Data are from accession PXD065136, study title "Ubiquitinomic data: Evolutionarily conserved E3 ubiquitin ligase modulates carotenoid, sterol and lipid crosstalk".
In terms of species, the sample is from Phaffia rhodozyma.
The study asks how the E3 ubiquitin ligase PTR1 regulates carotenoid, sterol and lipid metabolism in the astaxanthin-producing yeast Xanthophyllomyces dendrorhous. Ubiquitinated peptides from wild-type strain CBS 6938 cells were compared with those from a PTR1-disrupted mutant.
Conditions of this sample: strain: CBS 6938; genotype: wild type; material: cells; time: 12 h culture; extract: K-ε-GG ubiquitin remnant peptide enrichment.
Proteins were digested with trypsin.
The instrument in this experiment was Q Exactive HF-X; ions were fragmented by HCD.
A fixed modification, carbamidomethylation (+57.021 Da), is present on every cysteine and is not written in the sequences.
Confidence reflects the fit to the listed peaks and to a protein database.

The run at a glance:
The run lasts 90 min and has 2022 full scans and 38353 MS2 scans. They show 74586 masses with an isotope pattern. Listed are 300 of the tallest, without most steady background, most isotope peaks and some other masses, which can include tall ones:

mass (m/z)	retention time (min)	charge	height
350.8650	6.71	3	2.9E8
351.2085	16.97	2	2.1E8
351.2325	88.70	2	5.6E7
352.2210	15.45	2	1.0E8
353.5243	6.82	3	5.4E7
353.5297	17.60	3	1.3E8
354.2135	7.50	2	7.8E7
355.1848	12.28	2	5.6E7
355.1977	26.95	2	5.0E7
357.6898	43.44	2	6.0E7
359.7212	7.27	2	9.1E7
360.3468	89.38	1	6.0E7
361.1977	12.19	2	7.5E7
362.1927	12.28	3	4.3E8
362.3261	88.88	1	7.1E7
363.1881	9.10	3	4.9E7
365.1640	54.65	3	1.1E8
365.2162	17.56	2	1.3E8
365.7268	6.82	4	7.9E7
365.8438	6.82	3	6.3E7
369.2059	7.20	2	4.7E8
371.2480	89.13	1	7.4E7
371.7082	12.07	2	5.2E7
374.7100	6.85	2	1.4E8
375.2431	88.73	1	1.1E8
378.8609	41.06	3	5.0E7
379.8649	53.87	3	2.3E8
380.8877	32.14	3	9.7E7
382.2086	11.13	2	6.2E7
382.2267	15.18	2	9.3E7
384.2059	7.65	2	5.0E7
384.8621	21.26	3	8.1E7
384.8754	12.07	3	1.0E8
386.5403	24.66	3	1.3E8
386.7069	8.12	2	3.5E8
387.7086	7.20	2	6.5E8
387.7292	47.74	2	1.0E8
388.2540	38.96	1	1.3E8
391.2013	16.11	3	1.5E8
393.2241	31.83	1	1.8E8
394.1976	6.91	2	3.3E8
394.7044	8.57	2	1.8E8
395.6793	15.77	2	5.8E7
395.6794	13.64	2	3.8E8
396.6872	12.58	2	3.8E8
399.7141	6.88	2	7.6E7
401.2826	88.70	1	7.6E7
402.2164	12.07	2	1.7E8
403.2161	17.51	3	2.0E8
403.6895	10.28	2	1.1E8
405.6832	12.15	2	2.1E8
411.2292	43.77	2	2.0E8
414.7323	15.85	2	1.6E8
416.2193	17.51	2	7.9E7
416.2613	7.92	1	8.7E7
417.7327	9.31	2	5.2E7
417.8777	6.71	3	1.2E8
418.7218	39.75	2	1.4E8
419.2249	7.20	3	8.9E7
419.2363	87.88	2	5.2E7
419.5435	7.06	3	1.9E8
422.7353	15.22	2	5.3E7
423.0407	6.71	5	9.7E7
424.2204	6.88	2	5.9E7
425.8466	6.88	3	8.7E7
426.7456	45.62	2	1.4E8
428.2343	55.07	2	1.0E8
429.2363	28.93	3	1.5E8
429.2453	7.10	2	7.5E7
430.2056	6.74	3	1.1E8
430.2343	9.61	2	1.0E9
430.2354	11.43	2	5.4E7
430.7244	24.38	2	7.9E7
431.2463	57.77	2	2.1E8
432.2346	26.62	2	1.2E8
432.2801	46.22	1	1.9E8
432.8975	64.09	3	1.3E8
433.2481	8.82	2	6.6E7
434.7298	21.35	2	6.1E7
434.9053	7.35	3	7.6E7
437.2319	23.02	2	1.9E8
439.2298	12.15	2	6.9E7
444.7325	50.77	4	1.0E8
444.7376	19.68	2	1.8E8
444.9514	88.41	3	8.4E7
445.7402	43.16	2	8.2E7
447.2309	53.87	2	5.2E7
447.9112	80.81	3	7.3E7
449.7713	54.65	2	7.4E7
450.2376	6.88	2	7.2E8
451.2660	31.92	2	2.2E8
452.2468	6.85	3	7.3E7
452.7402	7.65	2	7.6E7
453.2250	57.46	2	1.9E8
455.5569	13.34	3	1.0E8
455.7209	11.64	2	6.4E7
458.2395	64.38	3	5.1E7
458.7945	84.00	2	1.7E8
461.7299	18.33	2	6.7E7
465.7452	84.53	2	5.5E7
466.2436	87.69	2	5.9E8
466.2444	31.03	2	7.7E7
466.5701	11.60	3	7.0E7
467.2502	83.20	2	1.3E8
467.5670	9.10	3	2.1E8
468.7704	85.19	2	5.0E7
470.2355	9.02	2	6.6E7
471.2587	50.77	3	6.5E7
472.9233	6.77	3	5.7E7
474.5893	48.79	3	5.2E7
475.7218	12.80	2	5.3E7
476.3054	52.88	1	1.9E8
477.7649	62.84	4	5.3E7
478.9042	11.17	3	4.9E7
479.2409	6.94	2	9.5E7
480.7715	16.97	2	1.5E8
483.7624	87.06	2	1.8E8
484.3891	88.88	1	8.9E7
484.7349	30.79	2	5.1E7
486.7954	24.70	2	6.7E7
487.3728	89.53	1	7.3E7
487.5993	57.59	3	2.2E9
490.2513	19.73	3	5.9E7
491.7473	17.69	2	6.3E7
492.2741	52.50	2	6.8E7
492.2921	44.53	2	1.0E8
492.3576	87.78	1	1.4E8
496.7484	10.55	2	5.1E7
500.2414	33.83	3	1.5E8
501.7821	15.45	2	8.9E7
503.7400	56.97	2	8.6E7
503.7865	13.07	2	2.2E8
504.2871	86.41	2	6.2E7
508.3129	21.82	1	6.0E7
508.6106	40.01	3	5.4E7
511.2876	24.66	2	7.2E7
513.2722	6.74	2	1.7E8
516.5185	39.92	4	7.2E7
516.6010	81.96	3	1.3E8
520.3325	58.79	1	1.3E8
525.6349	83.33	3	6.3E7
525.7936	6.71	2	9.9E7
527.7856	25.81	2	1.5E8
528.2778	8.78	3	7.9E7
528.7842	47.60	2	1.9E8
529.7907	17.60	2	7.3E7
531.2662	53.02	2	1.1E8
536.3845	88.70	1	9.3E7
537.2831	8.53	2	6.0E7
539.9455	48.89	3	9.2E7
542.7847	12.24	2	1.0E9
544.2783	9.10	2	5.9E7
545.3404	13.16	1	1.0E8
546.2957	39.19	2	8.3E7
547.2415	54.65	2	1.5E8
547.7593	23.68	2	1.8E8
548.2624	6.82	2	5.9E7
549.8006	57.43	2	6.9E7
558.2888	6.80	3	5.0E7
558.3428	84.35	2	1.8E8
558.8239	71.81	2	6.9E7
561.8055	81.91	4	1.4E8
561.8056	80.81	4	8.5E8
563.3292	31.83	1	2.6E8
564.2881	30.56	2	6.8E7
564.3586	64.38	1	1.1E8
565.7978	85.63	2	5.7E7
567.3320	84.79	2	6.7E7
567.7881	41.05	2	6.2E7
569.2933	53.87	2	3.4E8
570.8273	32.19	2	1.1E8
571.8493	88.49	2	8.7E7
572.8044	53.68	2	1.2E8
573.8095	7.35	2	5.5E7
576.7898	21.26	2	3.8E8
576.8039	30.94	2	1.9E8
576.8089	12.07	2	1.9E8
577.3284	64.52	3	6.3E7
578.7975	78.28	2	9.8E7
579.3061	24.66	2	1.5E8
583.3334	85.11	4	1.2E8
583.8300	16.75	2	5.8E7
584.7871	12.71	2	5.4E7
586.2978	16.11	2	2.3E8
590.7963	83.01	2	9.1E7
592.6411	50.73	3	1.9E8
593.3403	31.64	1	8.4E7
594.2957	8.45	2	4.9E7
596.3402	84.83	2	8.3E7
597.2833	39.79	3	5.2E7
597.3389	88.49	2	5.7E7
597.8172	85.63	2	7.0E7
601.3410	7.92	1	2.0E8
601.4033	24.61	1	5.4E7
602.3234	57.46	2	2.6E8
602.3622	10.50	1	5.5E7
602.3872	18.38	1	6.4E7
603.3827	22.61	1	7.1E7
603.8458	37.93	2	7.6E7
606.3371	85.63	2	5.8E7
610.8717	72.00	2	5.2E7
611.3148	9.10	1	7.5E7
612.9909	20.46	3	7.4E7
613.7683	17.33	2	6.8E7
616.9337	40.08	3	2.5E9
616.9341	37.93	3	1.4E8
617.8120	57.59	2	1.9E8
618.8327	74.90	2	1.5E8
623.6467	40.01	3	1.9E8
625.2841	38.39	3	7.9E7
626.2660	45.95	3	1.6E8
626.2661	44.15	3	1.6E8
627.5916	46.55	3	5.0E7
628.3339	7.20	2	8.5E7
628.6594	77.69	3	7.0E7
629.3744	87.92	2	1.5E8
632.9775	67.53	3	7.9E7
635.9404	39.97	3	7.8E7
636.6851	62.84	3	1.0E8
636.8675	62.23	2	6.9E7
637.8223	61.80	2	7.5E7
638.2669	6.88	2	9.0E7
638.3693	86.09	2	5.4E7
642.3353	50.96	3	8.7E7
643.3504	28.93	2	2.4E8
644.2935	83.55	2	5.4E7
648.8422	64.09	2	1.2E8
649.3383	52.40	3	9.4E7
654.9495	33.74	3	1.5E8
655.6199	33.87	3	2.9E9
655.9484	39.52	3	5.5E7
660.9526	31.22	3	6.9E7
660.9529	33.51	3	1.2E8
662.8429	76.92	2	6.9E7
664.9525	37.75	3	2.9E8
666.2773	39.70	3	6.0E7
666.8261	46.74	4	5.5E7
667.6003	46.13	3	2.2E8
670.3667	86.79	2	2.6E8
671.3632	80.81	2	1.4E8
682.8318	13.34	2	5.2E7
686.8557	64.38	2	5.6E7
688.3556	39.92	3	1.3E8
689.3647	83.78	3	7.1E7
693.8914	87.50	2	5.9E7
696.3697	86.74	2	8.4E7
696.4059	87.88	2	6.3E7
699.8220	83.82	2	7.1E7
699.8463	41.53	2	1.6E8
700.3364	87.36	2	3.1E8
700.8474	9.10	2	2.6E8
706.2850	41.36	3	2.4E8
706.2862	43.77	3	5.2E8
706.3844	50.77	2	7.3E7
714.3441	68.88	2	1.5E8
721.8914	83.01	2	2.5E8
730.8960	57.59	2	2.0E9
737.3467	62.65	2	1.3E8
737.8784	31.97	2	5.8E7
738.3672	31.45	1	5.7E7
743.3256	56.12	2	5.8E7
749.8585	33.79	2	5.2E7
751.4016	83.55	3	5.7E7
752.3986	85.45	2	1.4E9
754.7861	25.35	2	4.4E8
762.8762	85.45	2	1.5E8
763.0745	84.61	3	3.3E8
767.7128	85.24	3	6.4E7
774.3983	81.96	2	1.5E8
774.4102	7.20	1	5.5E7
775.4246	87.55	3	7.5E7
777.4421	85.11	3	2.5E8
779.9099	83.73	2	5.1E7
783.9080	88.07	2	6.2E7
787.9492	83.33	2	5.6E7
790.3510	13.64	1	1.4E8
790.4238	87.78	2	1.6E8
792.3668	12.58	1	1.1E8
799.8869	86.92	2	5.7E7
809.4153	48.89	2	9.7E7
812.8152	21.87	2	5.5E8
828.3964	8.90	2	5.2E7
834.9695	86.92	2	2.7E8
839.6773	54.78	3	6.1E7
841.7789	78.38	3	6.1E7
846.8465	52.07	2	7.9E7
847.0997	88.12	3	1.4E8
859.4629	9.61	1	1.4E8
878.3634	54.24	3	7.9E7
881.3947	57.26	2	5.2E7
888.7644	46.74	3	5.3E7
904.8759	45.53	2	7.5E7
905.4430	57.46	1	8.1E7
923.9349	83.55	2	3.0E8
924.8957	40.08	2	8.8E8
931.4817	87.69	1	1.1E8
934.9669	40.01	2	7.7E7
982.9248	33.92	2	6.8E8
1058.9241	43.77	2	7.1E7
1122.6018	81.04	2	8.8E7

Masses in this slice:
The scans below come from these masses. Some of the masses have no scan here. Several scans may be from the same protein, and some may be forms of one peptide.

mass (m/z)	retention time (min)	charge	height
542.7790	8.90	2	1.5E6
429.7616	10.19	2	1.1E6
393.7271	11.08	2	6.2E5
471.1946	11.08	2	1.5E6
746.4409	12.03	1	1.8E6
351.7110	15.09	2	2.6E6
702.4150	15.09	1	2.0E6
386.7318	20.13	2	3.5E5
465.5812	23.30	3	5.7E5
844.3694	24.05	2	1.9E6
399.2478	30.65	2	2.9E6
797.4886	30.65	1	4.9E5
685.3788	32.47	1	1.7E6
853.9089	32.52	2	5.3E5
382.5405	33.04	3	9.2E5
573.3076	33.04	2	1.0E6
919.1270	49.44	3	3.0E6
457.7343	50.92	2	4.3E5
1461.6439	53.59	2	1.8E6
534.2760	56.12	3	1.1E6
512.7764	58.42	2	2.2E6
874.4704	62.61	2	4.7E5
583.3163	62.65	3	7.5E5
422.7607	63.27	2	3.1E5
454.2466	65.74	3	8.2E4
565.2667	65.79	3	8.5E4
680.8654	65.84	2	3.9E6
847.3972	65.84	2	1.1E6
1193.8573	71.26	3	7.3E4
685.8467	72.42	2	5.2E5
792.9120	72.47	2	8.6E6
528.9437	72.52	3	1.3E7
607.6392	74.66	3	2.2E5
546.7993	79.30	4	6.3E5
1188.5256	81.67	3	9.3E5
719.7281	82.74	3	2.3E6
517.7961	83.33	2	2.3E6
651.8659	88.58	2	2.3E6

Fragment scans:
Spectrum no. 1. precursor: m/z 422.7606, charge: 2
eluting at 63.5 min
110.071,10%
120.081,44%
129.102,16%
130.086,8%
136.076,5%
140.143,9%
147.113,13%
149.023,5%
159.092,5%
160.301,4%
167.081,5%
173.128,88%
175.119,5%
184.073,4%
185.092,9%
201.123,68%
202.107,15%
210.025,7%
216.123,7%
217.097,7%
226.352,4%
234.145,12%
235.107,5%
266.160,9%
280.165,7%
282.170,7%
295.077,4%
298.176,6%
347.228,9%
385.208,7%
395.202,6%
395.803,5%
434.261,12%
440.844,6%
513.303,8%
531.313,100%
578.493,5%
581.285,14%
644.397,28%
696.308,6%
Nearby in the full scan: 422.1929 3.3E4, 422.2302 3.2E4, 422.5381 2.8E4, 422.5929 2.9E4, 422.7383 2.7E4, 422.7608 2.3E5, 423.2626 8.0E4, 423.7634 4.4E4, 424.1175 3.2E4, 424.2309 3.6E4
Identified fragments:
147.113: y(1)
234.145: y(2)
347.228: y(3)
434.261: y(4)
531.313: y(5)
266.160: y(5) 2+
644.397: y(6)
201.123: b(2)
129.102: y(1)-H2O
130.086: y(1)-NH3
513.303: y(5)-H2O
173.128: a(2)
167.081: int(PS-H2O)
185.092: int(PS)
280.165: int(IPS-H2O)
298.176: int(IPS)
385.208: int(PSLS)
Best candidate: SLIPSLSK
ID confidence: likely, 70%
Runners-up: SLLPSISK - unlikely, 25%
Leucine and isoleucine cannot be told apart here.

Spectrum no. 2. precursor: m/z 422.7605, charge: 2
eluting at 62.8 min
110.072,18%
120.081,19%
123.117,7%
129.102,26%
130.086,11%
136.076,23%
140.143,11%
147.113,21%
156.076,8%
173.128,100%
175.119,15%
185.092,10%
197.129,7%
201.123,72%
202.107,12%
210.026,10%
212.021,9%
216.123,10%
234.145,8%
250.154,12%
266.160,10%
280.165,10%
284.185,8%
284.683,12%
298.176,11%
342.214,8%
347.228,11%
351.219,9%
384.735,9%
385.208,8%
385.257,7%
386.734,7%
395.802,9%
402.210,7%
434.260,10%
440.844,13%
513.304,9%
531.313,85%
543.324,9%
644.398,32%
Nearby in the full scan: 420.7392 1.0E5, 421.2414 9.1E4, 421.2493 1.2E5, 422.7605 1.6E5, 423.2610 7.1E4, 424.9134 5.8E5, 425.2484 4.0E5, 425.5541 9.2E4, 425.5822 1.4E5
Identified fragments:
147.113: y(1)
234.145: y(2)
347.228: y(3)
434.260: y(4)
531.313: y(5)
266.160: y(5) 2+
644.398: y(6)
201.123: b(2)
129.102: y(1)-H2O
130.086: y(1)-NH3
513.304: y(5)-H2O
173.128: a(2)
185.092: int(PS)
280.165: int(IPS-H2O)
298.176: int(IPS)
385.208: int(PSLS)
Best candidate: SLIPSLSK
ID confidence: likely, 70%
Runners-up: SLLPSISK - unlikely, 25%
Leucine and isoleucine cannot be told apart here.

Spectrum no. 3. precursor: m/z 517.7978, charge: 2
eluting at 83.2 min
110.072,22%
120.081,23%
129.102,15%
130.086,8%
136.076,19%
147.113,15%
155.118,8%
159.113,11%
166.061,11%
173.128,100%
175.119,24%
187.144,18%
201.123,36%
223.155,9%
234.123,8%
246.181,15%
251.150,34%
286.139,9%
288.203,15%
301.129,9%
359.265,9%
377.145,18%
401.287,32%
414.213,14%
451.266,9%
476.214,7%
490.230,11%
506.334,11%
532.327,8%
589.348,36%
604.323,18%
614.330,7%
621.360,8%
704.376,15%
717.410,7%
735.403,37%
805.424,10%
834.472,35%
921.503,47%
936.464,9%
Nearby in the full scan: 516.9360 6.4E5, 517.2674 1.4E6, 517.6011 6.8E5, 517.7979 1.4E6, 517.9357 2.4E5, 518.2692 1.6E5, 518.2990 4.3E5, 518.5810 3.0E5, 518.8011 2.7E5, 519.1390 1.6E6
Identified fragments:
147.113: y(1)
246.181: y(2)
359.265: y(3)
506.334: y(4)
621.360: y(5)
735.403: y(6)
834.472: y(7)
921.503: y(8)
201.123: b(2)
129.102: y(1)-H2O
130.086: y(1)-NH3
173.128: a(2)
377.145: int(NDF)
476.214: int(VNDF)
490.230: int(NDFI)
120.081: Imm-F
Best candidate: LSVNDFIVK
ID confidence: confident, 99%
Runners-up: -

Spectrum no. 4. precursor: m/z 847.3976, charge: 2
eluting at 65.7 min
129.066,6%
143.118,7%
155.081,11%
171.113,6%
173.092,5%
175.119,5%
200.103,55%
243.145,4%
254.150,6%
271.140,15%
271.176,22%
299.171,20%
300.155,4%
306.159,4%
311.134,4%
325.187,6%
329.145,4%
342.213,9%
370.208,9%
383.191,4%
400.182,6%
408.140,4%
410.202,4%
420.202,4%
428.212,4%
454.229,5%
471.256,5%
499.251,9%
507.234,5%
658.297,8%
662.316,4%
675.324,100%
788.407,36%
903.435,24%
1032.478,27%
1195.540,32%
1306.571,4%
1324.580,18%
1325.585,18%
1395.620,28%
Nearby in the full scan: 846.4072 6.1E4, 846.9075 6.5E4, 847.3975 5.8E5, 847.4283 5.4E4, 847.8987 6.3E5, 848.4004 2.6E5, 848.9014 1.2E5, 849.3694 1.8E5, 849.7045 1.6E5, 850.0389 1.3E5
Identified fragments:
175.119: y(1)
306.159: y(2)
420.202: y(3)
507.234: y(4)
675.324: y(6)
788.407: y(7)
903.435: y(8)
1032.478: y(9)
1195.540: y(10)
1324.580: y(11)
1395.620: y(12)
129.066: b(2)
200.103: b(3)
299.171: b(4)
370.208: b(5)
499.251: b(6)
662.316: b(7)
658.297: y(6)-NH3
1306.571: y(11)-H2O
271.176: a(4)
342.213: a(5)
471.256: a(6)
143.118: int(AV-CO)
171.113: int(AV)
300.155: int(VAE)
408.140: int(YED)
1325.585: y(11) 13C
Best candidate: GAAVAEYEDIPASNMR
ID confidence: confident, 99%
Runners-up: -

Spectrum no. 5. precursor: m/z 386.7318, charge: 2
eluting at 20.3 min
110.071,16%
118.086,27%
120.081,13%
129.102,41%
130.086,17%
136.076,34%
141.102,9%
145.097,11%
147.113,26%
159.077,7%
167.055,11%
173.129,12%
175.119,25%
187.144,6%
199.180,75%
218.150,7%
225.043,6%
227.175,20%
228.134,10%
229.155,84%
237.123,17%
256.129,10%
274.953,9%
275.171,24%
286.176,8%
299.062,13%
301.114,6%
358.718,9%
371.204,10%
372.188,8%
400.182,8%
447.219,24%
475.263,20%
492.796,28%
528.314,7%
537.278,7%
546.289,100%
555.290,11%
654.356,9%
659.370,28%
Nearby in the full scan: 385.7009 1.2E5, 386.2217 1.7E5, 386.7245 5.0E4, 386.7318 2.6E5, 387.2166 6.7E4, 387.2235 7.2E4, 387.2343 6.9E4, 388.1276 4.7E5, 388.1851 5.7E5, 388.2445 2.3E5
Identified fragments:
147.113: y(1)
218.150: y(2)
275.171: y(3)
447.219: y(5)
546.289: y(6)
659.370: y(7)
227.175: b(2)
129.102: y(1)-H2O
130.086: y(1)-NH3
372.188: y(4)-H2O
199.180: a(2)
301.114: int(GDGA)
Best candidate: IIVGDGAK
ID confidence: confident, 99%
Runners-up: -

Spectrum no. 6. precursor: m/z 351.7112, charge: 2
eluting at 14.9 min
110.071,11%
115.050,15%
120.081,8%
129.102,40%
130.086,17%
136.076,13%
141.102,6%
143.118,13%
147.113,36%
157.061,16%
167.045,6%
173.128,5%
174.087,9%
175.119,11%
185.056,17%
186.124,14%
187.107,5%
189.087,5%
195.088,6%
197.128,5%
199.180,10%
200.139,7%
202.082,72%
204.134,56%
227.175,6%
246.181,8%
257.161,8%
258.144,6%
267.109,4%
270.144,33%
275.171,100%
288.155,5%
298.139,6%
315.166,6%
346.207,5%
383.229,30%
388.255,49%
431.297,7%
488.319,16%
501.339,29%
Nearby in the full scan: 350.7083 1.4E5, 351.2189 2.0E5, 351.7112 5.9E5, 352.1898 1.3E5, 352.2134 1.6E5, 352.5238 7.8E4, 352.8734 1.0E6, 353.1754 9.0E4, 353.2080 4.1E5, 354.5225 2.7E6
Identified fragments:
147.113: y(1)
204.134: y(2)
275.171: y(3)
388.255: y(4)
501.339: y(5)
202.082: b(2)
315.166: b(3)
129.102: y(1)-H2O
130.086: y(1)-NH3
186.124: y(2)-H2O
187.107: y(2)-NH3
257.161: y(3)-H2O
258.144: y(3)-NH3
185.056: b(2)-NH3
298.139: b(3)-NH3
174.087: a(2)
199.180: int(II-CO)
227.175: int(II)
Best candidate: SNIIAGK
ID confidence: confident, 99%
Runners-up: -

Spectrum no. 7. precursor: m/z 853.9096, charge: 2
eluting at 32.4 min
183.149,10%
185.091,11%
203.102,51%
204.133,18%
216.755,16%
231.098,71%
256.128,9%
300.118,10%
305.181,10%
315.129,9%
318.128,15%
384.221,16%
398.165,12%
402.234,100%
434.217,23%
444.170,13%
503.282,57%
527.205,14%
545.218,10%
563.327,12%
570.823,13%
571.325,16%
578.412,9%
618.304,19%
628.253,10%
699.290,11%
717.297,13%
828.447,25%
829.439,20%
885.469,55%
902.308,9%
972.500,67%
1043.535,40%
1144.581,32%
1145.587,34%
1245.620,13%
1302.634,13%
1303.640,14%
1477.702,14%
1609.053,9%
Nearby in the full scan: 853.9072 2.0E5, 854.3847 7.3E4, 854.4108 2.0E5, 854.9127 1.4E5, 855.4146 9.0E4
Identified fragments:
204.133: y(2)
305.181: y(3)
402.234: y(4)
503.282: y(5)
618.304: y(6)
828.447: y(8)
885.469: y(9)
972.500: y(10)
1043.535: y(11)
1144.581: y(12)
1245.620: y(13)
1302.634: y(14)
231.098: b(2)
318.128: b(3)
384.221: y(4)-H2O
300.118: b(3)-H2O
444.170: b(5)-H2O
545.218: b(6)-H2O
717.297: b(8)-H2O
203.102: a(2)
256.128: int(PTG)
1145.587: y(12) 13C
1303.640: y(14) 13C
Best candidate: TESSGTTASGPLDTPTGK
ID confidence: confident, 99%
Runners-up: -

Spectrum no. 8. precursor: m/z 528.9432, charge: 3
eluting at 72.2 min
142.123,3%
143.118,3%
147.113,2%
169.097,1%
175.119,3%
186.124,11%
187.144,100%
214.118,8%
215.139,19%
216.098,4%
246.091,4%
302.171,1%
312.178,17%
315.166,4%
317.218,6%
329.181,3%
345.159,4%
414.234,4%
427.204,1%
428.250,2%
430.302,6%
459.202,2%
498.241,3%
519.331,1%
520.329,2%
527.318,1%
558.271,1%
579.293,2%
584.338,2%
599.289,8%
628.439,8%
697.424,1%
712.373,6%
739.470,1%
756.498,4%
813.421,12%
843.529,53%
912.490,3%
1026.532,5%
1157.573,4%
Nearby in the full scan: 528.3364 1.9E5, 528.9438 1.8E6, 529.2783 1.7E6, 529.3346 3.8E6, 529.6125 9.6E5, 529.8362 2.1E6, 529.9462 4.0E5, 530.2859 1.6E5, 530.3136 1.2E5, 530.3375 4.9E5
Identified fragments:
175.119: y(1)
312.178: y(2)
427.204: y(3)
498.241: y(4)
599.289: y(5)
712.373: y(6)
813.421: y(7)
912.490: y(8)
1026.532: y(9)
1157.573: y(10)
579.293: y(10) 2+
215.139: b(2)
329.181: b(3)
428.250: b(4)
187.144: a(2)
186.124: int(NV-CO)
214.118: int(NV)
246.091: int(MN)
315.166: int(NVT)
345.159: int(NVM)
459.202: int(NVMN)
Best candidate: TINVMNVTLTADHR
ID confidence: confident, 99%
Runners-up: -

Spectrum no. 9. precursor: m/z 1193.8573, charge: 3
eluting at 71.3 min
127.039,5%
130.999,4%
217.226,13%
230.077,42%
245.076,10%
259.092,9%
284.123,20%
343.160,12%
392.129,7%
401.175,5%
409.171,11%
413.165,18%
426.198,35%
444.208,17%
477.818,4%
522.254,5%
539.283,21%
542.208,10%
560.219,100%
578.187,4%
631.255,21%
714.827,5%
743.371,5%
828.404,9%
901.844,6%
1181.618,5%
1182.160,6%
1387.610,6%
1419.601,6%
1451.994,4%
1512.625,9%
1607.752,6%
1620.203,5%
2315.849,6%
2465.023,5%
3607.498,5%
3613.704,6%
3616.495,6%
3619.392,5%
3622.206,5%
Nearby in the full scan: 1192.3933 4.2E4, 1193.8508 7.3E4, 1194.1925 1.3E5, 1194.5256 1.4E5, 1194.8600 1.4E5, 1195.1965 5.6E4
Identified fragments:
392.129: y(3)
560.219: y(5)
631.255: y(6)
1387.610: y(13)
230.077: b(2)
343.160: b(3)
444.208: b(4)
743.371: b(6)
259.092: y(2)-H2O
542.208: y(5)-H2O
426.198: b(4)-H2O
539.283: b(5)-H2O
245.076: int(DE)
284.123: int(GEP)
413.165: int(PADE)
Best candidate: DNLTLWTSDM(+15.99)QENEAK(+114.04)GEPTKEETAAPADEE
ID confidence: likely, 65%
Runners-up: DNLTLWTSDM(+15.99)QENEAKGEPTK(+114.04)EETAAPADEE - unlikely, 25%
Same sequence; the site is what is uncertain.

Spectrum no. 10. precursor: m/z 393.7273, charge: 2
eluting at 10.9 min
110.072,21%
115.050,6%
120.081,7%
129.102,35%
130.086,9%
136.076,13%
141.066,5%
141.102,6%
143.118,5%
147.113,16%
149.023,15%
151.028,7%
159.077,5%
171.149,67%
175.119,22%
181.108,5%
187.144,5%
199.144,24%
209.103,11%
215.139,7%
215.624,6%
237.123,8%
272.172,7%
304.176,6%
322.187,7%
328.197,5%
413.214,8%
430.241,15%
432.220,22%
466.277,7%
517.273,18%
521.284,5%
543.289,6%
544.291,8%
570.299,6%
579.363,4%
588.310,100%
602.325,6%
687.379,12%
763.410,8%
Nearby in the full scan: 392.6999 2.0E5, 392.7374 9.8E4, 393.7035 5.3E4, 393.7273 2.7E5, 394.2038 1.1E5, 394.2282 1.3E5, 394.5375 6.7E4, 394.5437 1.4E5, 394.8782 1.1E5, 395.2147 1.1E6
Identified fragments:
175.119: y(1)
430.241: y(4)
215.624: y(4) 2+
517.273: y(5)
588.310: y(6)
687.379: y(7)
199.144: b(2)
413.214: y(4)-NH3
570.299: y(6)-H2O
171.149: a(2)
141.066: int(AS-H2O)
159.077: int(AS)
Best candidate: VVASPSAR
ID confidence: confident, 99%
Runners-up: -

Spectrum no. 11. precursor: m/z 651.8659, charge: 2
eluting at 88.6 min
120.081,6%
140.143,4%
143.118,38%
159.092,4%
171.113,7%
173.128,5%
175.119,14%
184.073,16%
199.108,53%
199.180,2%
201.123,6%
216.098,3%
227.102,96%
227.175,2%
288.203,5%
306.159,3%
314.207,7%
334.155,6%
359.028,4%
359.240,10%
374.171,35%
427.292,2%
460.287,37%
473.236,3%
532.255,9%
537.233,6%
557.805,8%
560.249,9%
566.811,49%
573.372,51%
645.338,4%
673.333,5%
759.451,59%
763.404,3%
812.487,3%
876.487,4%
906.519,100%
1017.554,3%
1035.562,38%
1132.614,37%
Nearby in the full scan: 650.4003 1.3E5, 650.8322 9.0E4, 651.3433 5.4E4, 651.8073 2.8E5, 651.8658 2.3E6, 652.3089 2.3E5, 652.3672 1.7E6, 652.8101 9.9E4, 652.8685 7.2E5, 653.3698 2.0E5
Identified fragments:
175.119: y(1)
288.203: y(2)
359.240: y(3)
460.287: y(4)
573.372: y(5)
759.451: y(6)
906.519: y(7)
1035.562: y(8)
1132.614: y(9)
566.811: y(9) 2+
171.113: b(2)
1017.554: y(8)-H2O
557.805: y(9)-H2O 2+
143.118: a(2)
199.108: int(PE-CO)
227.102: int(PE)
306.159: int(FW-CO)
334.155: int(FW)
374.171: int(PEF)
560.249: int(PEFW)
673.333: int(PEFWL)
120.081: Imm-F
159.092: Imm-W
Best candidate: GIPEFWLTALR
ID confidence: confident, 99%
Runners-up: -

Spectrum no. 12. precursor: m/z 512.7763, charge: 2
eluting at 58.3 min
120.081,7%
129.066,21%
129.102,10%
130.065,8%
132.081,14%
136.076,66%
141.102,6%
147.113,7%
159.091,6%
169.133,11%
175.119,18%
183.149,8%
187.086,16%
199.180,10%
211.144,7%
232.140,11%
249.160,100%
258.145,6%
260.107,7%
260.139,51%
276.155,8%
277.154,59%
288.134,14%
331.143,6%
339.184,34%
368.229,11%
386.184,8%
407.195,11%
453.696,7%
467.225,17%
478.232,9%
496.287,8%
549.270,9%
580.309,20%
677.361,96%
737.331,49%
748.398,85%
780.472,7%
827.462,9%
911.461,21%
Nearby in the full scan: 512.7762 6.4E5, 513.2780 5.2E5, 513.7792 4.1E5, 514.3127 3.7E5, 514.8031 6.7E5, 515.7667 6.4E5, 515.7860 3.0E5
Identified fragments:
175.119: y(1)
467.225: y(3)
580.309: y(4)
677.361: y(5)
339.184: y(5) 2+
748.398: y(6)
911.461: y(7)
277.154: b(2)
249.160: a(2)
183.149: int(PL-CO)
211.144: int(PL)
136.076: Imm-Y
Best candidate: LYAPLYER
ID confidence: confident, 99%
Runners-up: -
Another precursor seems to contribute: TWGMAAMEK, 2+, precursor 512.73. Ions: y(1) 147.113, y(2) 276.155, b(2) 288.134, y(3) 407.195, y(4) 478.232, y(5) 549.270, y(7) 737.331

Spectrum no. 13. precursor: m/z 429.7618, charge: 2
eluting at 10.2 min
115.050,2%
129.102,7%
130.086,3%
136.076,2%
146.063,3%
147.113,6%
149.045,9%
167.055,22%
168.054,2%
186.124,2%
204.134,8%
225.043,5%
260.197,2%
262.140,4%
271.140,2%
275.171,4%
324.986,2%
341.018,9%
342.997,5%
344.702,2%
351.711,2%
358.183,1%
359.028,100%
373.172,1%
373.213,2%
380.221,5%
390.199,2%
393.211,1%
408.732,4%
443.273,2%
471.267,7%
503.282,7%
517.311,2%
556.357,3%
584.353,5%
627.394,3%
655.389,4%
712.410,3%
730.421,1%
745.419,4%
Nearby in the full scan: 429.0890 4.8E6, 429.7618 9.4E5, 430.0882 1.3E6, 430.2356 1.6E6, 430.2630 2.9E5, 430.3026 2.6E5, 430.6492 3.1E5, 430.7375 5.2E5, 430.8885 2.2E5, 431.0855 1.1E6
Compared with scan 6, the neutral mass is about 156.10 Da heavier. The peaks in common include scan 6's y(1), y(2) and y(3). Shifted by that mass: scan 6's b(2) to 358.183 (b(3) here), b(3) to 471.267 (b(4) here).
Identified fragments:
147.113: y(1)
204.134: y(2)
275.171: y(3)
351.711: y(7) 2+
358.183: b(3)
471.267: b(4)
584.353: b(5)
655.389: b(6)
712.410: b(7)
129.102: y(1)-H2O
130.086: y(1)-NH3
186.124: y(2)-H2O
443.273: a(4)
556.357: a(5)
627.394: a(6)
Best candidate: RSNIIAGK
ID confidence: probable, 95%
Runners-up: -

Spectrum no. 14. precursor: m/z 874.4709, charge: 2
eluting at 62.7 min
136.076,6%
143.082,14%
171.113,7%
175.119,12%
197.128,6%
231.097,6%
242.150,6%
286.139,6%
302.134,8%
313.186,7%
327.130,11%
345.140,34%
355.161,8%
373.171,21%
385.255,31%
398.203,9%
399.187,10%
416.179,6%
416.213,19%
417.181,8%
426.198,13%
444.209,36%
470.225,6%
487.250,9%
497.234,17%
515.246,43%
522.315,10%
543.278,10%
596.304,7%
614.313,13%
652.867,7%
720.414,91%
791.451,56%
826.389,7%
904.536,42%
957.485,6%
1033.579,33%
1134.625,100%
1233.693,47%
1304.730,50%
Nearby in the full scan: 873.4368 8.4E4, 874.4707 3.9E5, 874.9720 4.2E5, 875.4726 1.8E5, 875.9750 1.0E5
Identified fragments:
175.119: y(1)
385.255: y(3)
522.315: y(4)
720.414: y(6)
791.451: y(7)
904.536: y(8)
1033.579: y(9)
1134.625: y(10)
1233.693: y(11)
1304.730: y(12)
652.867: y(12) 2+
143.082: b(2)
345.140: b(4)
444.209: b(5)
515.246: b(6)
614.313: b(7)
957.485: b(10)
327.130: b(4)-H2O
426.198: b(5)-H2O
497.234: b(6)-H2O
596.304: b(7)-H2O
826.389: b(9)-H2O
416.213: a(5)
487.250: a(6)
171.113: int(VA)
231.097: int(TE)
286.139: int(DVA)
302.134: int(SDV)
373.171: int(ASDV)
Best candidate: AASDVAVTELAPTHPIR
ID confidence: confident, 99%
Runners-up: -

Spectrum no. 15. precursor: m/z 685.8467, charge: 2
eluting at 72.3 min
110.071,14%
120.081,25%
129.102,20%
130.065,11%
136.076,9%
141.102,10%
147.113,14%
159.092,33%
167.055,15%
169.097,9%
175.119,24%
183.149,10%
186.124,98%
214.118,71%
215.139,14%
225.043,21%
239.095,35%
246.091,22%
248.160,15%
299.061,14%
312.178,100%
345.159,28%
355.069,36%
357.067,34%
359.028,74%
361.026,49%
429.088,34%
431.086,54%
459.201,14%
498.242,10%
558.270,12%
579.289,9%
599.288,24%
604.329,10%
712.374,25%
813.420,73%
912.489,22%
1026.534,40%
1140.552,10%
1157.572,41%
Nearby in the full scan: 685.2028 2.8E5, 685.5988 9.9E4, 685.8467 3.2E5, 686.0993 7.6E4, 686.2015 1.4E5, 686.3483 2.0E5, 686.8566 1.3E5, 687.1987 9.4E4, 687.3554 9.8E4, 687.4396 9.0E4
Relative to scan 8, the neutral mass is about 214.13 Da lighter. Recurring here: scan 8's y(4), y(5), y(6), y(7), y(8), y(9), y(10) and y(10) 2+. Moved by the same mass: that scan's b(4) to 214.118 (b(2) here).
Identified fragments:
175.119: y(1)
312.178: y(2)
498.242: y(4)
599.288: y(5)
712.374: y(6)
813.420: y(7)
912.489: y(8)
1026.534: y(9)
1157.572: y(10)
579.289: y(10) 2+
214.118: b(2)
345.159: b(3)
459.201: b(4)
558.270: b(5)
1140.552: y(10)-NH3
186.124: a(2)
215.139: int(TL)
246.091: int(MN)
110.071: Imm-H
Best candidate: NVMNVTLTADHR
ID confidence: confident, 99%
Runners-up: -

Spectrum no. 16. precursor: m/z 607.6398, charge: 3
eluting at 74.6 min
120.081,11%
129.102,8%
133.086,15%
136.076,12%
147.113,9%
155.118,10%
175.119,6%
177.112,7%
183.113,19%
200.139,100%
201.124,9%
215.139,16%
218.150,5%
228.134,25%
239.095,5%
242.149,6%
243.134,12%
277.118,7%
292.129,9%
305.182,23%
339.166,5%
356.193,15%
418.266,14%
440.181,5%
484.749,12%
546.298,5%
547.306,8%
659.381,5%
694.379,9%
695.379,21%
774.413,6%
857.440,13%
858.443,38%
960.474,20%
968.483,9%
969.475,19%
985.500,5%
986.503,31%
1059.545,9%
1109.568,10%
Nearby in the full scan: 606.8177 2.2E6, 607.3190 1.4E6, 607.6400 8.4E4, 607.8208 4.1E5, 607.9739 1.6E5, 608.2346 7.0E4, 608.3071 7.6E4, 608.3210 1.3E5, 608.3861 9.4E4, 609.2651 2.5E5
Identified fragments:
175.119: y(1)
546.298: y(3)
659.381: y(4)
774.413: y(5)
960.474: y(7)
1059.545: y(8)
243.134: b(2)
215.139: a(2)
136.076: Imm-Y
Best candidate: LELDYQVGEDLK(+114.04)ER
ID confidence: confident, 99%
Runners-up: -
Another precursor seems to contribute: NLQYFEISAK, 2+, precursor 606.82. Ions: y(1) 147.113, y(2) 218.150, b(2) 228.134, y(3) 305.182, b(3) 356.193, y(4) 418.266, y(5) 547.306, y(6) 694.379, y(7) 857.440, y(8) 985.500

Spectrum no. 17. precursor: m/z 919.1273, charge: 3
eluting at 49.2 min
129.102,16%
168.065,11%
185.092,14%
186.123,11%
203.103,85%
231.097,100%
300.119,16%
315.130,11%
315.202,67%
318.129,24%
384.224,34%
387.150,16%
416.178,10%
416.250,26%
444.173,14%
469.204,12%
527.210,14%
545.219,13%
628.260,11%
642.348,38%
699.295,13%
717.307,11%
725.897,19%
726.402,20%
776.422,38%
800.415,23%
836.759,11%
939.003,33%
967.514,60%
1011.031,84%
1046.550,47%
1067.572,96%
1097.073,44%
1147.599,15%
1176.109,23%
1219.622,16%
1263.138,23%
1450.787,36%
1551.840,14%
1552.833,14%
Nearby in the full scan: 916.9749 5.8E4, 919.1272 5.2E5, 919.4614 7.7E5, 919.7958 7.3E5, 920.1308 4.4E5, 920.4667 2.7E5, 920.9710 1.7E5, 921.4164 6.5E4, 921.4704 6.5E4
Relative to scan 7, the neutral mass is about 1048.56 Da heavier. The peaks in common include scan 7's b(2) and b(3). Moved by the same mass: that scan's y(4) to 1450.787 (y(15) here), y(5) to 1551.840 (y(16) here).
Identified fragments:
315.202: y(3)
416.250: y(4)
642.348: y(6)
800.415: y(8)
1067.572: y(11)
1450.787: y(15)
725.897: y(15) 2+
1551.840: y(16)
776.422: y(16) 2+
939.003: y(19) 2+
967.514: y(20) 2+
1011.031: y(21) 2+
1046.550: y(22) 2+
1097.073: y(23) 2+
1147.599: y(24) 2+
1176.109: y(25) 2+
1219.622: y(26) 2+
1263.138: y(27) 2+
231.097: b(2)
318.129: b(3)
129.102: y(1)-H2O
300.119: b(3)-H2O
387.150: b(4)-H2O
444.173: b(5)-H2O
545.219: b(6)-H2O
717.307: b(8)-H2O
203.103: a(2)
186.123: int(GK)
384.224: int(PTGK)
726.402: y(15) 2+ 13C
1552.833: y(16) 13C
Best candidate: TESSGTTASGPLDTPTGKPAVGTPETPAK
ID confidence: confident, 99%
Runners-up: -

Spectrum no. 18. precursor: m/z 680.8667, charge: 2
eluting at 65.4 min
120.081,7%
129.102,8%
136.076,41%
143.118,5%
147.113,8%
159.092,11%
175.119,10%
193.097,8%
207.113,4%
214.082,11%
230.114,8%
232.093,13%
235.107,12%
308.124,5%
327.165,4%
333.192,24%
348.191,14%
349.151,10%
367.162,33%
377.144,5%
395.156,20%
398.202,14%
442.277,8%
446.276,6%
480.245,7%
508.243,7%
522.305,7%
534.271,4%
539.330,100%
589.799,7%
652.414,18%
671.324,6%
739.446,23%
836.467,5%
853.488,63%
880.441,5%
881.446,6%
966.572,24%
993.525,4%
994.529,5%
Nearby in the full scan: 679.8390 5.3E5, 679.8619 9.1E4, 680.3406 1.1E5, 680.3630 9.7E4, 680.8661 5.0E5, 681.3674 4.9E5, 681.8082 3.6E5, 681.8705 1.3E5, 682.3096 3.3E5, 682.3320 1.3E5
Identified fragments:
175.119: y(1)
442.277: y(4)
539.330: y(5)
652.414: y(6)
739.446: y(7)
853.488: y(8)
966.572: y(9)
232.093: b(3)
395.156: b(4)
508.243: b(5)
522.305: y(5)-NH3
836.467: y(8)-NH3
214.082: b(3)-H2O
377.144: b(4)-H2O
367.162: a(4)
480.245: a(5)
308.124: int(SGY)
136.076: Imm-Y
Best candidate: SSGYINSLPPAVR
ID confidence: confident, 99%
Runners-up: -

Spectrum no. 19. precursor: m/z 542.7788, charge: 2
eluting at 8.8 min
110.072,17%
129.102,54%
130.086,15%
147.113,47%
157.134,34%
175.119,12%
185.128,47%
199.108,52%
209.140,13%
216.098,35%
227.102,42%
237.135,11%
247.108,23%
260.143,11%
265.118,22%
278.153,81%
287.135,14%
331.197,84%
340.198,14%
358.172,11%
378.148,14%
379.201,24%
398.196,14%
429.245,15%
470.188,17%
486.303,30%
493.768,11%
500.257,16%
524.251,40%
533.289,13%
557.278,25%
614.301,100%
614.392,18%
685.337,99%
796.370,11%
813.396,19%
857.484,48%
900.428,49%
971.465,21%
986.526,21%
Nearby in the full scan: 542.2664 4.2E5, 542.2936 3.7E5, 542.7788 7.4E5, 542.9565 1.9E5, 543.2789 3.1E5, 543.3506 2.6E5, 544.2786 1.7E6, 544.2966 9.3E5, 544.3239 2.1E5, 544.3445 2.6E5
Identified fragments:
175.119: y(1)
500.257: y(4)
557.278: y(5)
614.301: y(6)
685.337: y(7)
813.396: y(8)
900.428: y(9)
971.465: y(10)
185.128: b(2)
796.370: y(8)-NH3
157.134: a(2)
287.135: int(ASQ)
358.172: int(ASQA)
Best candidate: IASQAGGPNNR
ID confidence: confident, 99%
Runners-up: -

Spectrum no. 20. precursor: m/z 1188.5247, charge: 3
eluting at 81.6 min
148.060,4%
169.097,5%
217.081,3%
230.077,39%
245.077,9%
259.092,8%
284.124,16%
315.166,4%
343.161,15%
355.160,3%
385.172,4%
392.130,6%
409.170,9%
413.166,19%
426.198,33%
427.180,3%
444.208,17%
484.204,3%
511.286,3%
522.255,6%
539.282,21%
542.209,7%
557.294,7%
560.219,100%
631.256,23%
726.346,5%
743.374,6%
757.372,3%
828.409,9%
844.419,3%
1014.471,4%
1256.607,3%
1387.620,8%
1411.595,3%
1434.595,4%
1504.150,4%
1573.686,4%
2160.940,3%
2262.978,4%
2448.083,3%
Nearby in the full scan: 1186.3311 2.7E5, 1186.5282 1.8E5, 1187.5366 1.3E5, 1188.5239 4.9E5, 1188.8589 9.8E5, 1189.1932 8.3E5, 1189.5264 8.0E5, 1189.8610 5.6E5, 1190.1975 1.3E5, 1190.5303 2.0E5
Identified fragments:
148.060: y(1)
392.130: y(3)
560.219: y(5)
631.256: y(6)
1387.620: y(13)
1573.686: y(15)
1504.150: y(26) 2+
230.077: b(2)
343.161: b(3)
444.208: b(4)
557.294: b(5)
743.374: b(6)
844.419: b(7)
259.092: y(2)-H2O
542.209: y(5)-H2O
426.198: b(4)-H2O
427.180: b(4)-NH3
539.282: b(5)-H2O
726.346: b(6)-NH3
315.166: a(3)
169.097: int(AP)
217.081: int(DE-CO)
245.077: int(DE)
284.124: int(GEP)
355.160: int(APAD)
385.172: int(GEPT)
413.166: int(PADE)
Best candidate: DNLTLWTSDMQENEAK(+114.04)GEPTKEETAAPADEE
ID confidence: probable, 90%
Runners-up: -

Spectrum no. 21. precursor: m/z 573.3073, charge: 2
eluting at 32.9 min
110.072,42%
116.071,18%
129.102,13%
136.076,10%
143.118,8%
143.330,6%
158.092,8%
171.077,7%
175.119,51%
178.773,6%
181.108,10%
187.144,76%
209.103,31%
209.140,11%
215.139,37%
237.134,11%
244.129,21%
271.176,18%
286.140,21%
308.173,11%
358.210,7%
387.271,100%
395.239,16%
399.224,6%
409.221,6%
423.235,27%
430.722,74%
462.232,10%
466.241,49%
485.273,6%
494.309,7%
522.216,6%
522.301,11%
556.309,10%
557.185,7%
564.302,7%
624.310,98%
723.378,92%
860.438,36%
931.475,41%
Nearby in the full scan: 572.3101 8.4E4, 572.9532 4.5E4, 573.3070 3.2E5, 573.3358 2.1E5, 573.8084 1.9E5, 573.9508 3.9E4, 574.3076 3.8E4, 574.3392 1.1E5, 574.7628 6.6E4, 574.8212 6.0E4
Identified fragments:
175.119: y(1)
409.221: y(3)
624.310: y(5)
723.378: y(6)
860.438: y(7)
430.722: y(7) 2+
931.475: y(8)
466.241: y(8) 2+
215.139: b(2)
423.235: b(4)
522.301: b(5)
158.092: y(1)-NH3
187.144: a(2)
395.239: a(4)
494.309: a(5)
564.302: p-H2O 2+
181.108: int(AH-CO)
209.103: int(AH)
209.140: int(HV-CO)
237.134: int(HV)
308.173: int(AHV)
462.232: int(VSQF)
110.072: Imm-H
Best candidate: TLAHVSQFSR
ID confidence: confident, 99%
Runners-up: -

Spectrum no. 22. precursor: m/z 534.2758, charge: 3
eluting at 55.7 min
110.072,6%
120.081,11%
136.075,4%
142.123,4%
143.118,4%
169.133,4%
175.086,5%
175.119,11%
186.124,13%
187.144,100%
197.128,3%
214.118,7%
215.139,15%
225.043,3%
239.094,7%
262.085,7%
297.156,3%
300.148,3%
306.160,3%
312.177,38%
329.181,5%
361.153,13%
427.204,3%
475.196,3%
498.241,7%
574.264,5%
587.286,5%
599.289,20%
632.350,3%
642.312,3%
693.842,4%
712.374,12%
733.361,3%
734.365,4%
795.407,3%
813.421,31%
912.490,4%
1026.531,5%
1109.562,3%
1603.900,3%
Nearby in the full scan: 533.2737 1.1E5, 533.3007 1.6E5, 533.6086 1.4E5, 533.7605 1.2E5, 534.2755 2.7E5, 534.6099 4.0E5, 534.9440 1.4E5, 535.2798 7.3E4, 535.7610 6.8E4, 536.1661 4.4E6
Against scan 8, the neutral mass is about 16.00 Da heavier. Shared peaks include that scan's y(2), y(3), y(4), y(5), y(6), y(7), y(8) and y(9). Shifted by that mass, divided by the ion's charge: scan 8's y(10) 2+ to 587.286.
Identified fragments:
175.119: y(1)
312.177: y(2)
427.204: y(3)
498.241: y(4)
599.289: y(5)
300.148: y(5) 2+
712.374: y(6)
813.421: y(7)
912.490: y(8)
1026.531: y(9)
587.286: y(10) 2+
693.842: y(12) 2+
215.139: b(2)
329.181: b(3)
795.407: y(7)-H2O
1109.562: y(10)-CH4SO
197.128: b(2)-H2O
187.144: a(2)
186.124: int(NV-CO)
214.118: int(NV)
262.085: int(M(+15.99)N)
361.153: int(NVM(+15.99))
475.196: int(NVM(+15.99)N)
110.072: Imm-H
Best candidate: TINVM(+15.99)NVTLTADHR
ID confidence: confident, 99%
Runners-up: -

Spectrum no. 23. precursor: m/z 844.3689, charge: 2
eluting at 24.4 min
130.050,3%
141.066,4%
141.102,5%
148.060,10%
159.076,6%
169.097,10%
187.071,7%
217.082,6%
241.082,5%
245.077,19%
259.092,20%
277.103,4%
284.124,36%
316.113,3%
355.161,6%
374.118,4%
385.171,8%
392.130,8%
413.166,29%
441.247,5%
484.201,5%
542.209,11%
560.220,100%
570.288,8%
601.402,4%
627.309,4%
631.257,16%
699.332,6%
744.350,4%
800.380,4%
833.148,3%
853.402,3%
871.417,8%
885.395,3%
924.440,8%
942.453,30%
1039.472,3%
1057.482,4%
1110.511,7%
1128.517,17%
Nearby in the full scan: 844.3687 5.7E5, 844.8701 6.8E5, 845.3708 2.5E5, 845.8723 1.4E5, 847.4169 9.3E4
Compared with scan 20, the neutral mass is about 1875.83 Da lighter. Shared peaks include that scan's y(1), y(3), y(5) and y(6).
Identified fragments:
148.060: y(1)
277.103: y(2)
392.130: y(3)
560.220: y(5)
631.257: y(6)
187.071: b(2)
284.124: b(3)
385.171: b(4)
627.309: b(5)
885.395: b(7)
1057.482: b(9)
1128.517: b(10)
130.050: y(1)-H2O
259.092: y(2)-H2O
374.118: y(3)-H2O
542.209: y(5)-H2O
1039.472: b(9)-H2O
1110.511: b(10)-H2O
159.076: a(2)
141.102: int(AP-CO)
169.097: int(AP)
217.082: int(DE-CO)
245.077: int(DE)
316.113: int(ADE)
355.161: int(APAD)
413.166: int(PADE)
441.247: int(PTK(+114.04))
570.288: int(EPTK(+114.04))
699.332: int(PTK(+114.04)EE)
800.380: int(PTK(+114.04)EET)
Best candidate: GEPTK(+114.04)EETAAPADEE
ID confidence: confident, 99%
Runners-up: -

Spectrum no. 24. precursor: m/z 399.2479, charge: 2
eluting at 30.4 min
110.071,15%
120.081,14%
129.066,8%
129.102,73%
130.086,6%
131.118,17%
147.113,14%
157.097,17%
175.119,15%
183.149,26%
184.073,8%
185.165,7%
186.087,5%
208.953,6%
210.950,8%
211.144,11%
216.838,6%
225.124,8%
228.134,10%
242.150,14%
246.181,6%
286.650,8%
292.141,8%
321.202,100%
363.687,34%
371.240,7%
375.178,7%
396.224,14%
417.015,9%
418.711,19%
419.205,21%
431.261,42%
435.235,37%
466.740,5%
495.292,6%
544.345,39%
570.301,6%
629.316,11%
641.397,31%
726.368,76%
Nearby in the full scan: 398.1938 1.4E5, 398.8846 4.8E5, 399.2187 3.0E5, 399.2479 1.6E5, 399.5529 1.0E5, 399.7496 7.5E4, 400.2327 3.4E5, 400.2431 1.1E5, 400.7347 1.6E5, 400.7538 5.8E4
Identified fragments:
147.113: y(1)
246.181: y(2)
431.261: y(4)
544.345: y(5)
641.397: y(6)
321.202: y(6) 2+
157.097: b(2)
130.086: y(1)-NH3
129.102: a(2)
183.149: int(PL-CO)
186.087: int(GQ)
211.144: int(PL)
396.224: int(PLGQ)
495.292: int(PLGQV)
Best candidate: GVPLGQVK
ID confidence: probable, 85%
Runners-up: -
Another precursor seems to contribute: AGVLQPGHPYR, 3+, precursor 398.88. Ions: b(2) 129.066, y(1) 175.119, b(3) 228.134, y(3) 435.235, y(5) 629.316, y(6) 726.368

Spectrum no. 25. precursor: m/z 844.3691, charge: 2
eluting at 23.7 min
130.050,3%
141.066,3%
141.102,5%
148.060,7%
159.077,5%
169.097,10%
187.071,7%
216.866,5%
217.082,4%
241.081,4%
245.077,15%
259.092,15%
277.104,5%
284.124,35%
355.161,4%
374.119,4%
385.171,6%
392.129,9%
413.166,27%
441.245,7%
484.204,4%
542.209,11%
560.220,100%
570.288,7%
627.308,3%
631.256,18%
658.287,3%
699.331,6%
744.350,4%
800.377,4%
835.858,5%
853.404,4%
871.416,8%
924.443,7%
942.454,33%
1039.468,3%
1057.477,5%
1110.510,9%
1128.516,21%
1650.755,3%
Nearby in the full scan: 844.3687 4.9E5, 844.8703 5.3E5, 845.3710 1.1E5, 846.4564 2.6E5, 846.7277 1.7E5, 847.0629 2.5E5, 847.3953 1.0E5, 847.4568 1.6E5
Same precursor as scan 23. Shared peaks include that scan's b(5), b(9), b(10), y(1), y(2), y(3), y(5) and y(6).
Identified fragments:
148.060: y(1)
277.104: y(2)
392.129: y(3)
560.220: y(5)
631.256: y(6)
187.071: b(2)
284.124: b(3)
385.171: b(4)
627.308: b(5)
1057.477: b(9)
1128.516: b(10)
130.050: y(1)-H2O
259.092: y(2)-H2O
374.119: y(3)-H2O
542.209: y(5)-H2O
1039.468: b(9)-H2O
1110.510: b(10)-H2O
159.077: a(2)
835.858: p-NH3 2+
141.102: int(AP-CO)
169.097: int(AP)
217.082: int(DE-CO)
245.077: int(DE)
355.161: int(APAD)
413.166: int(PADE)
441.245: int(PTK(+114.04))
570.288: int(EPTK(+114.04))
699.331: int(PTK(+114.04)EE)
800.377: int(PTK(+114.04)EET)
Best candidate: GEPTK(+114.04)EETAAPADEE
ID confidence: confident, 99%
Runners-up: -

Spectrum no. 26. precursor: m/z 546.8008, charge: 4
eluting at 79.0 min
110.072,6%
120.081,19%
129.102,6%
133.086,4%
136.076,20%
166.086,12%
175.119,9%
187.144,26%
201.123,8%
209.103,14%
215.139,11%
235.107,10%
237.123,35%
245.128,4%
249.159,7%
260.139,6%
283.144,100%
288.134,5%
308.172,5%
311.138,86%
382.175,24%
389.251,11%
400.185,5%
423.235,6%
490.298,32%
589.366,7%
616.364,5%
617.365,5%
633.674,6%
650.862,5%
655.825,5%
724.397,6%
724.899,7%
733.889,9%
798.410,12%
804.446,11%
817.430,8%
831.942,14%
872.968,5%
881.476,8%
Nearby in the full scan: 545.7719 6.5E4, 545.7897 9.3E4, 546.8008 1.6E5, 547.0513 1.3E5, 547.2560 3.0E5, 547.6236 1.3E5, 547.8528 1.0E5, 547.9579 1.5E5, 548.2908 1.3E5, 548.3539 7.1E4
Against scan 21, this peptide measures about 1038.57 Da heavier. Shared peaks include scan 21's b(2), b(4) and y(1).
Identified fragments:
175.119: y(1)
389.251: y(3)
490.298: y(4)
589.366: y(5)
650.862: y(11) 2+
724.397: y(12) 2+
831.942: y(14) 2+
881.476: y(15) 2+
633.674: y(16) 3+
215.139: b(2)
423.235: b(4)
733.889: b(13) 2+
798.410: b(14) 2+
872.968: y(15)-NH3 2+
187.144: a(2)
308.172: int(AHV)
110.072: Imm-H
120.081: Imm-F
724.899: y(12) 2+ 13C
Best candidate: TLAHVSQFSRPLEEVTTIR
ID confidence: confident, 99%
Runners-up: -

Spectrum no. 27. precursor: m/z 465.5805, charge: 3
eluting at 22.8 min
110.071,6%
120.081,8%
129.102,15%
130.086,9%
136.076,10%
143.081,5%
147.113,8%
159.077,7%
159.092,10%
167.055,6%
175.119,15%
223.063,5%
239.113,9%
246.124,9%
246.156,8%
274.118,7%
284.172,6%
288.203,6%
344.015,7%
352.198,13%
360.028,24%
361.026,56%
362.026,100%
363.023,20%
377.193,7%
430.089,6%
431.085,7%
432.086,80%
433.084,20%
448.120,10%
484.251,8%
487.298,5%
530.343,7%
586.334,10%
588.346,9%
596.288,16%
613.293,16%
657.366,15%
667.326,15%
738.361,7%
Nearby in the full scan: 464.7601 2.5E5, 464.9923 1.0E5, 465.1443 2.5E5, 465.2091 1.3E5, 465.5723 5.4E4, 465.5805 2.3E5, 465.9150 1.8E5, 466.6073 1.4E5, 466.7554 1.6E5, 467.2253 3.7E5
Identified fragments:
147.113: y(1)
596.288: y(6)
667.326: y(7)
738.361: y(8)
586.334: b(6)
657.366: b(7)
129.102: y(1)-H2O
130.086: y(1)-NH3
246.124: y(5)-H2O 2+
120.081: Imm-F
Best candidate: FKAPAAAAASSSTSK
ID confidence: probable, 90%
Runners-up: -

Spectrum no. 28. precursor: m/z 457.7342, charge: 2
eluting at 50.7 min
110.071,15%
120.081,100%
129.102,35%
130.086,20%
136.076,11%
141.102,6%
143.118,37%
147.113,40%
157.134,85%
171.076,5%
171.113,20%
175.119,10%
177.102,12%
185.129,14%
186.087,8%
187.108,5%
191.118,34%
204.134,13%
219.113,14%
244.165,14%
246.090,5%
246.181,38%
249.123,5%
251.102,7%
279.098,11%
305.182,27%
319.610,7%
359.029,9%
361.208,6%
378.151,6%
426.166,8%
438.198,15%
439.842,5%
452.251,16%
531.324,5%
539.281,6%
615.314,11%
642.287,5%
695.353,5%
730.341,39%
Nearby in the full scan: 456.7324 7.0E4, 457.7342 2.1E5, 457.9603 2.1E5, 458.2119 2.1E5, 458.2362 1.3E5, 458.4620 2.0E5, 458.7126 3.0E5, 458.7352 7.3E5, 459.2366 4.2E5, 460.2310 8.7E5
Identified fragments:
147.113: y(1)
204.134: y(2)
305.182: y(3)
452.251: y(4)
615.314: y(5)
730.341: y(6)
185.129: b(2)
129.102: y(1)-H2O
130.086: y(1)-NH3
187.108: y(2)-NH3
157.134: a(2)
249.123: int(FT)
251.102: int(DY-CO)
279.098: int(DY)
426.166: int(DYF)
120.081: Imm-F
136.076: Imm-Y
Best candidate: AIDYFTGK
ID confidence: probable, 95%
Runners-up: -

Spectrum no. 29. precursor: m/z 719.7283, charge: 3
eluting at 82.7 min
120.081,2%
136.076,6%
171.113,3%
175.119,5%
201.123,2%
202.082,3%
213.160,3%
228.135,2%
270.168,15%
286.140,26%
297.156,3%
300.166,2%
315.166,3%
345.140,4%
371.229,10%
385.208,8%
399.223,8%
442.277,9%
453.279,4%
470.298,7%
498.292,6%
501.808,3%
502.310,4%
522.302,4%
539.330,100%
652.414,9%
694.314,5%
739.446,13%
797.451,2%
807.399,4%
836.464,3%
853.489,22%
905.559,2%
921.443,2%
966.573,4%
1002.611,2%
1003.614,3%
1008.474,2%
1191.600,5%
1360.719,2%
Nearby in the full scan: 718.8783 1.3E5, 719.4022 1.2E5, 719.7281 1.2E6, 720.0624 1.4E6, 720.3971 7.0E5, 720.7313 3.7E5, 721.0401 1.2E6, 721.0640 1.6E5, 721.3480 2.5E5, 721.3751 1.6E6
Against scan 18, the neutral mass is about 796.44 Da heavier. Recurring here: scan 18's y(1), y(4), y(5), y(6), y(7), y(8) and y(9). Shifted by that mass: that scan's b(4) to 1191.600 (b(11) here).
Identified fragments:
175.119: y(1)
442.277: y(4)
539.330: y(5)
270.168: y(5) 2+
652.414: y(6)
739.446: y(7)
853.489: y(8)
966.573: y(9)
1360.719: y(13)
171.113: b(2)
286.140: b(3)
399.223: b(4)
498.292: b(5)
797.451: b(7)
1191.600: b(11)
522.302: y(5)-NH3
836.464: y(8)-NH3
371.229: a(4)
470.298: a(5)
201.123: int(SL)
202.082: int(NS)
213.160: int(LV)
228.135: int(IN)
297.156: int(INS-H2O)
300.166: int(GK(+114.04))
315.166: int(INS)
385.208: int(GDLV)
136.076: Imm-Y
Best candidate: LGDLVGK(+114.04)SSGYINSLPPAVR
ID confidence: confident, 99%
Runners-up: -

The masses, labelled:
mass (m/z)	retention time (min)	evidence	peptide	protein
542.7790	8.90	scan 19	IASQAGGPNNR	Acetyltransferase component of pyruvate dehydrogenase complex (A0A0F7SEG7)
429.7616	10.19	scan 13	RSNIIAGK	Nucleosome assembly protein (A0A0F7SVD0)
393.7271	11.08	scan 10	VVASPSAR	Acetyltransferase component of pyruvate dehydrogenase complex (A0A0F7SEG7)
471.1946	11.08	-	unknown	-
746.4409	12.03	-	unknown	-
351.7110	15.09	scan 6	SNIIAGK	Nucleosome assembly protein (A0A0F7SVD0)
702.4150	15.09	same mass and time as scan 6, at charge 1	SNIIAGK	Nucleosome assembly protein (A0A0F7SVD0)
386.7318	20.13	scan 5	IIVGDGAK	Acetyltransferase component of pyruvate dehydrogenase complex (A0A0F7SEG7)
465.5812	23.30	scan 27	FKAPAAAAASSSTSK	Acetyltransferase component of pyruvate dehydrogenase complex (A0A0F7SEG7)
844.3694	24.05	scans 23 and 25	GEPTK(+114.04)EETAAPADEE	14-3-3 protein (A0A0F7STT2)
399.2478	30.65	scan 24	GVPLGQVK	Acetyltransferase component of pyruvate dehydrogenase complex (A0A0F7SEG7)
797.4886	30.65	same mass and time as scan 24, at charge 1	GVPLGQVK	Acetyltransferase component of pyruvate dehydrogenase complex (A0A0F7SEG7)
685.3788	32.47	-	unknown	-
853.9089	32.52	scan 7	TESSGTTASGPLDTPTGK	Acetyltransferase component of pyruvate dehydrogenase complex (A0A0F7SEG7)
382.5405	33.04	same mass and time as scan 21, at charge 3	TLAHVSQFSR	RNA polymerase II, fourth largest subunit (A0A0F7SU07)
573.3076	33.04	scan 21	TLAHVSQFSR	RNA polymerase II, fourth largest subunit (A0A0F7SU07)
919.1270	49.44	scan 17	TESSGTTASGPLDTPTGKPAVGTPETPAK	Acetyltransferase component of pyruvate dehydrogenase complex (A0A0F7SEG7)
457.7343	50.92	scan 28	AIDYFTGK	Nucleosome assembly protein (A0A0F7SVD0)
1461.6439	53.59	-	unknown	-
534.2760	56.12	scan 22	TINVM(+15.99)NVTLTADHR	Acetyltransferase component of pyruvate dehydrogenase complex (A0A0F7SEG7)
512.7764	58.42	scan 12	LYAPLYER	Nucleosome assembly protein (A0A0F7SVD0)
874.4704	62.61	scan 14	AASDVAVTELAPTHPIR	14-3-3 protein (A0A0F7STT2)
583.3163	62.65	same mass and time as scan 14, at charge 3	AASDVAVTELAPTHPIR	14-3-3 protein (A0A0F7STT2)
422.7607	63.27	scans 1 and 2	SLIPSLSK (I or L uncertain)	RNA polymerase II, fourth largest subunit (A0A0F7SU07)
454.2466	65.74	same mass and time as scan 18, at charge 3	SSGYINSLPPAVR	Nucleosome assembly protein (A0A0F7SVD0)
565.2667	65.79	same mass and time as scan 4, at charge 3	GAAVAEYEDIPASNMR	Acetyltransferase component of pyruvate dehydrogenase complex (A0A0F7SEG7)
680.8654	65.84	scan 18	SSGYINSLPPAVR	Nucleosome assembly protein (A0A0F7SVD0)
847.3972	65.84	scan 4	GAAVAEYEDIPASNMR	Acetyltransferase component of pyruvate dehydrogenase complex (A0A0F7SEG7)
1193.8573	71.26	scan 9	DNLTLWTSDM(+15.99)QENEAK(+114.04)GEPTKEETAAPADEE (site uncertain)	14-3-3 protein (A0A0F7STT2)
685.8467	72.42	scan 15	NVMNVTLTADHR	Acetyltransferase component of pyruvate dehydrogenase complex (A0A0F7SEG7)
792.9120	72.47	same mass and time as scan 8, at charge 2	TINVMNVTLTADHR	Acetyltransferase component of pyruvate dehydrogenase complex (A0A0F7SEG7)
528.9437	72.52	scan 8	TINVMNVTLTADHR	Acetyltransferase component of pyruvate dehydrogenase complex (A0A0F7SEG7)
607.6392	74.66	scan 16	LELDYQVGEDLK(+114.04)ER	Nucleosome assembly protein (A0A0F7SVD0)
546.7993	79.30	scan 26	TLAHVSQFSRPLEEVTTIR	RNA polymerase II, fourth largest subunit (A0A0F7SU07)
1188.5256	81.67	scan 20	DNLTLWTSDMQENEAK(+114.04)GEPTKEETAAPADEE	14-3-3 protein (A0A0F7STT2)
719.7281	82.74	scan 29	LGDLVGK(+114.04)SSGYINSLPPAVR	Nucleosome assembly protein (A0A0F7SVD0)
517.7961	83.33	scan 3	LSVNDFIVK	Acetyltransferase component of pyruvate dehydrogenase complex (A0A0F7SEG7)
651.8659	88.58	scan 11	GIPEFWLTALR	Nucleosome assembly protein (A0A0F7SVD0)

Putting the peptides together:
- Scans 1, 2, 21 and 26: 3 peptides of RNA polymerase II, fourth largest subunit (A0A0F7SU07, Phaffia rhodozyma). These scans cover residues 60-78 and 109-116 of its 139 residues.
- Scans 3, 4, 5, 7, 8, 10, 15, 17, 19, 22, 24 and 27: 11 peptides of Acetyltransferase component of pyruvate dehydrogenase complex (A0A0F7SEG7, Phaffia rhodozyma). These scans cover residues 85-92, 142-170, 174-192, 199-206, 222-252, 298-306 and 433-446 of its 472 residues.
- Scans 6, 11, 12, 13, 16, 18, 28 and 29: 8 peptides of Nucleosome assembly protein (A0A0F7SVD0, Phaffia rhodozyma). These scans cover residues 66-85, 119-134, 172-182, 329-342 and 347-354 of its 397 residues.
- Scans 9, 14, 20, 23 and 25: 3 peptides of 14-3-3 protein (A0A0F7STT2, Phaffia rhodozyma). These scans cover residues 203-219 and 275-305 of its 305 residues.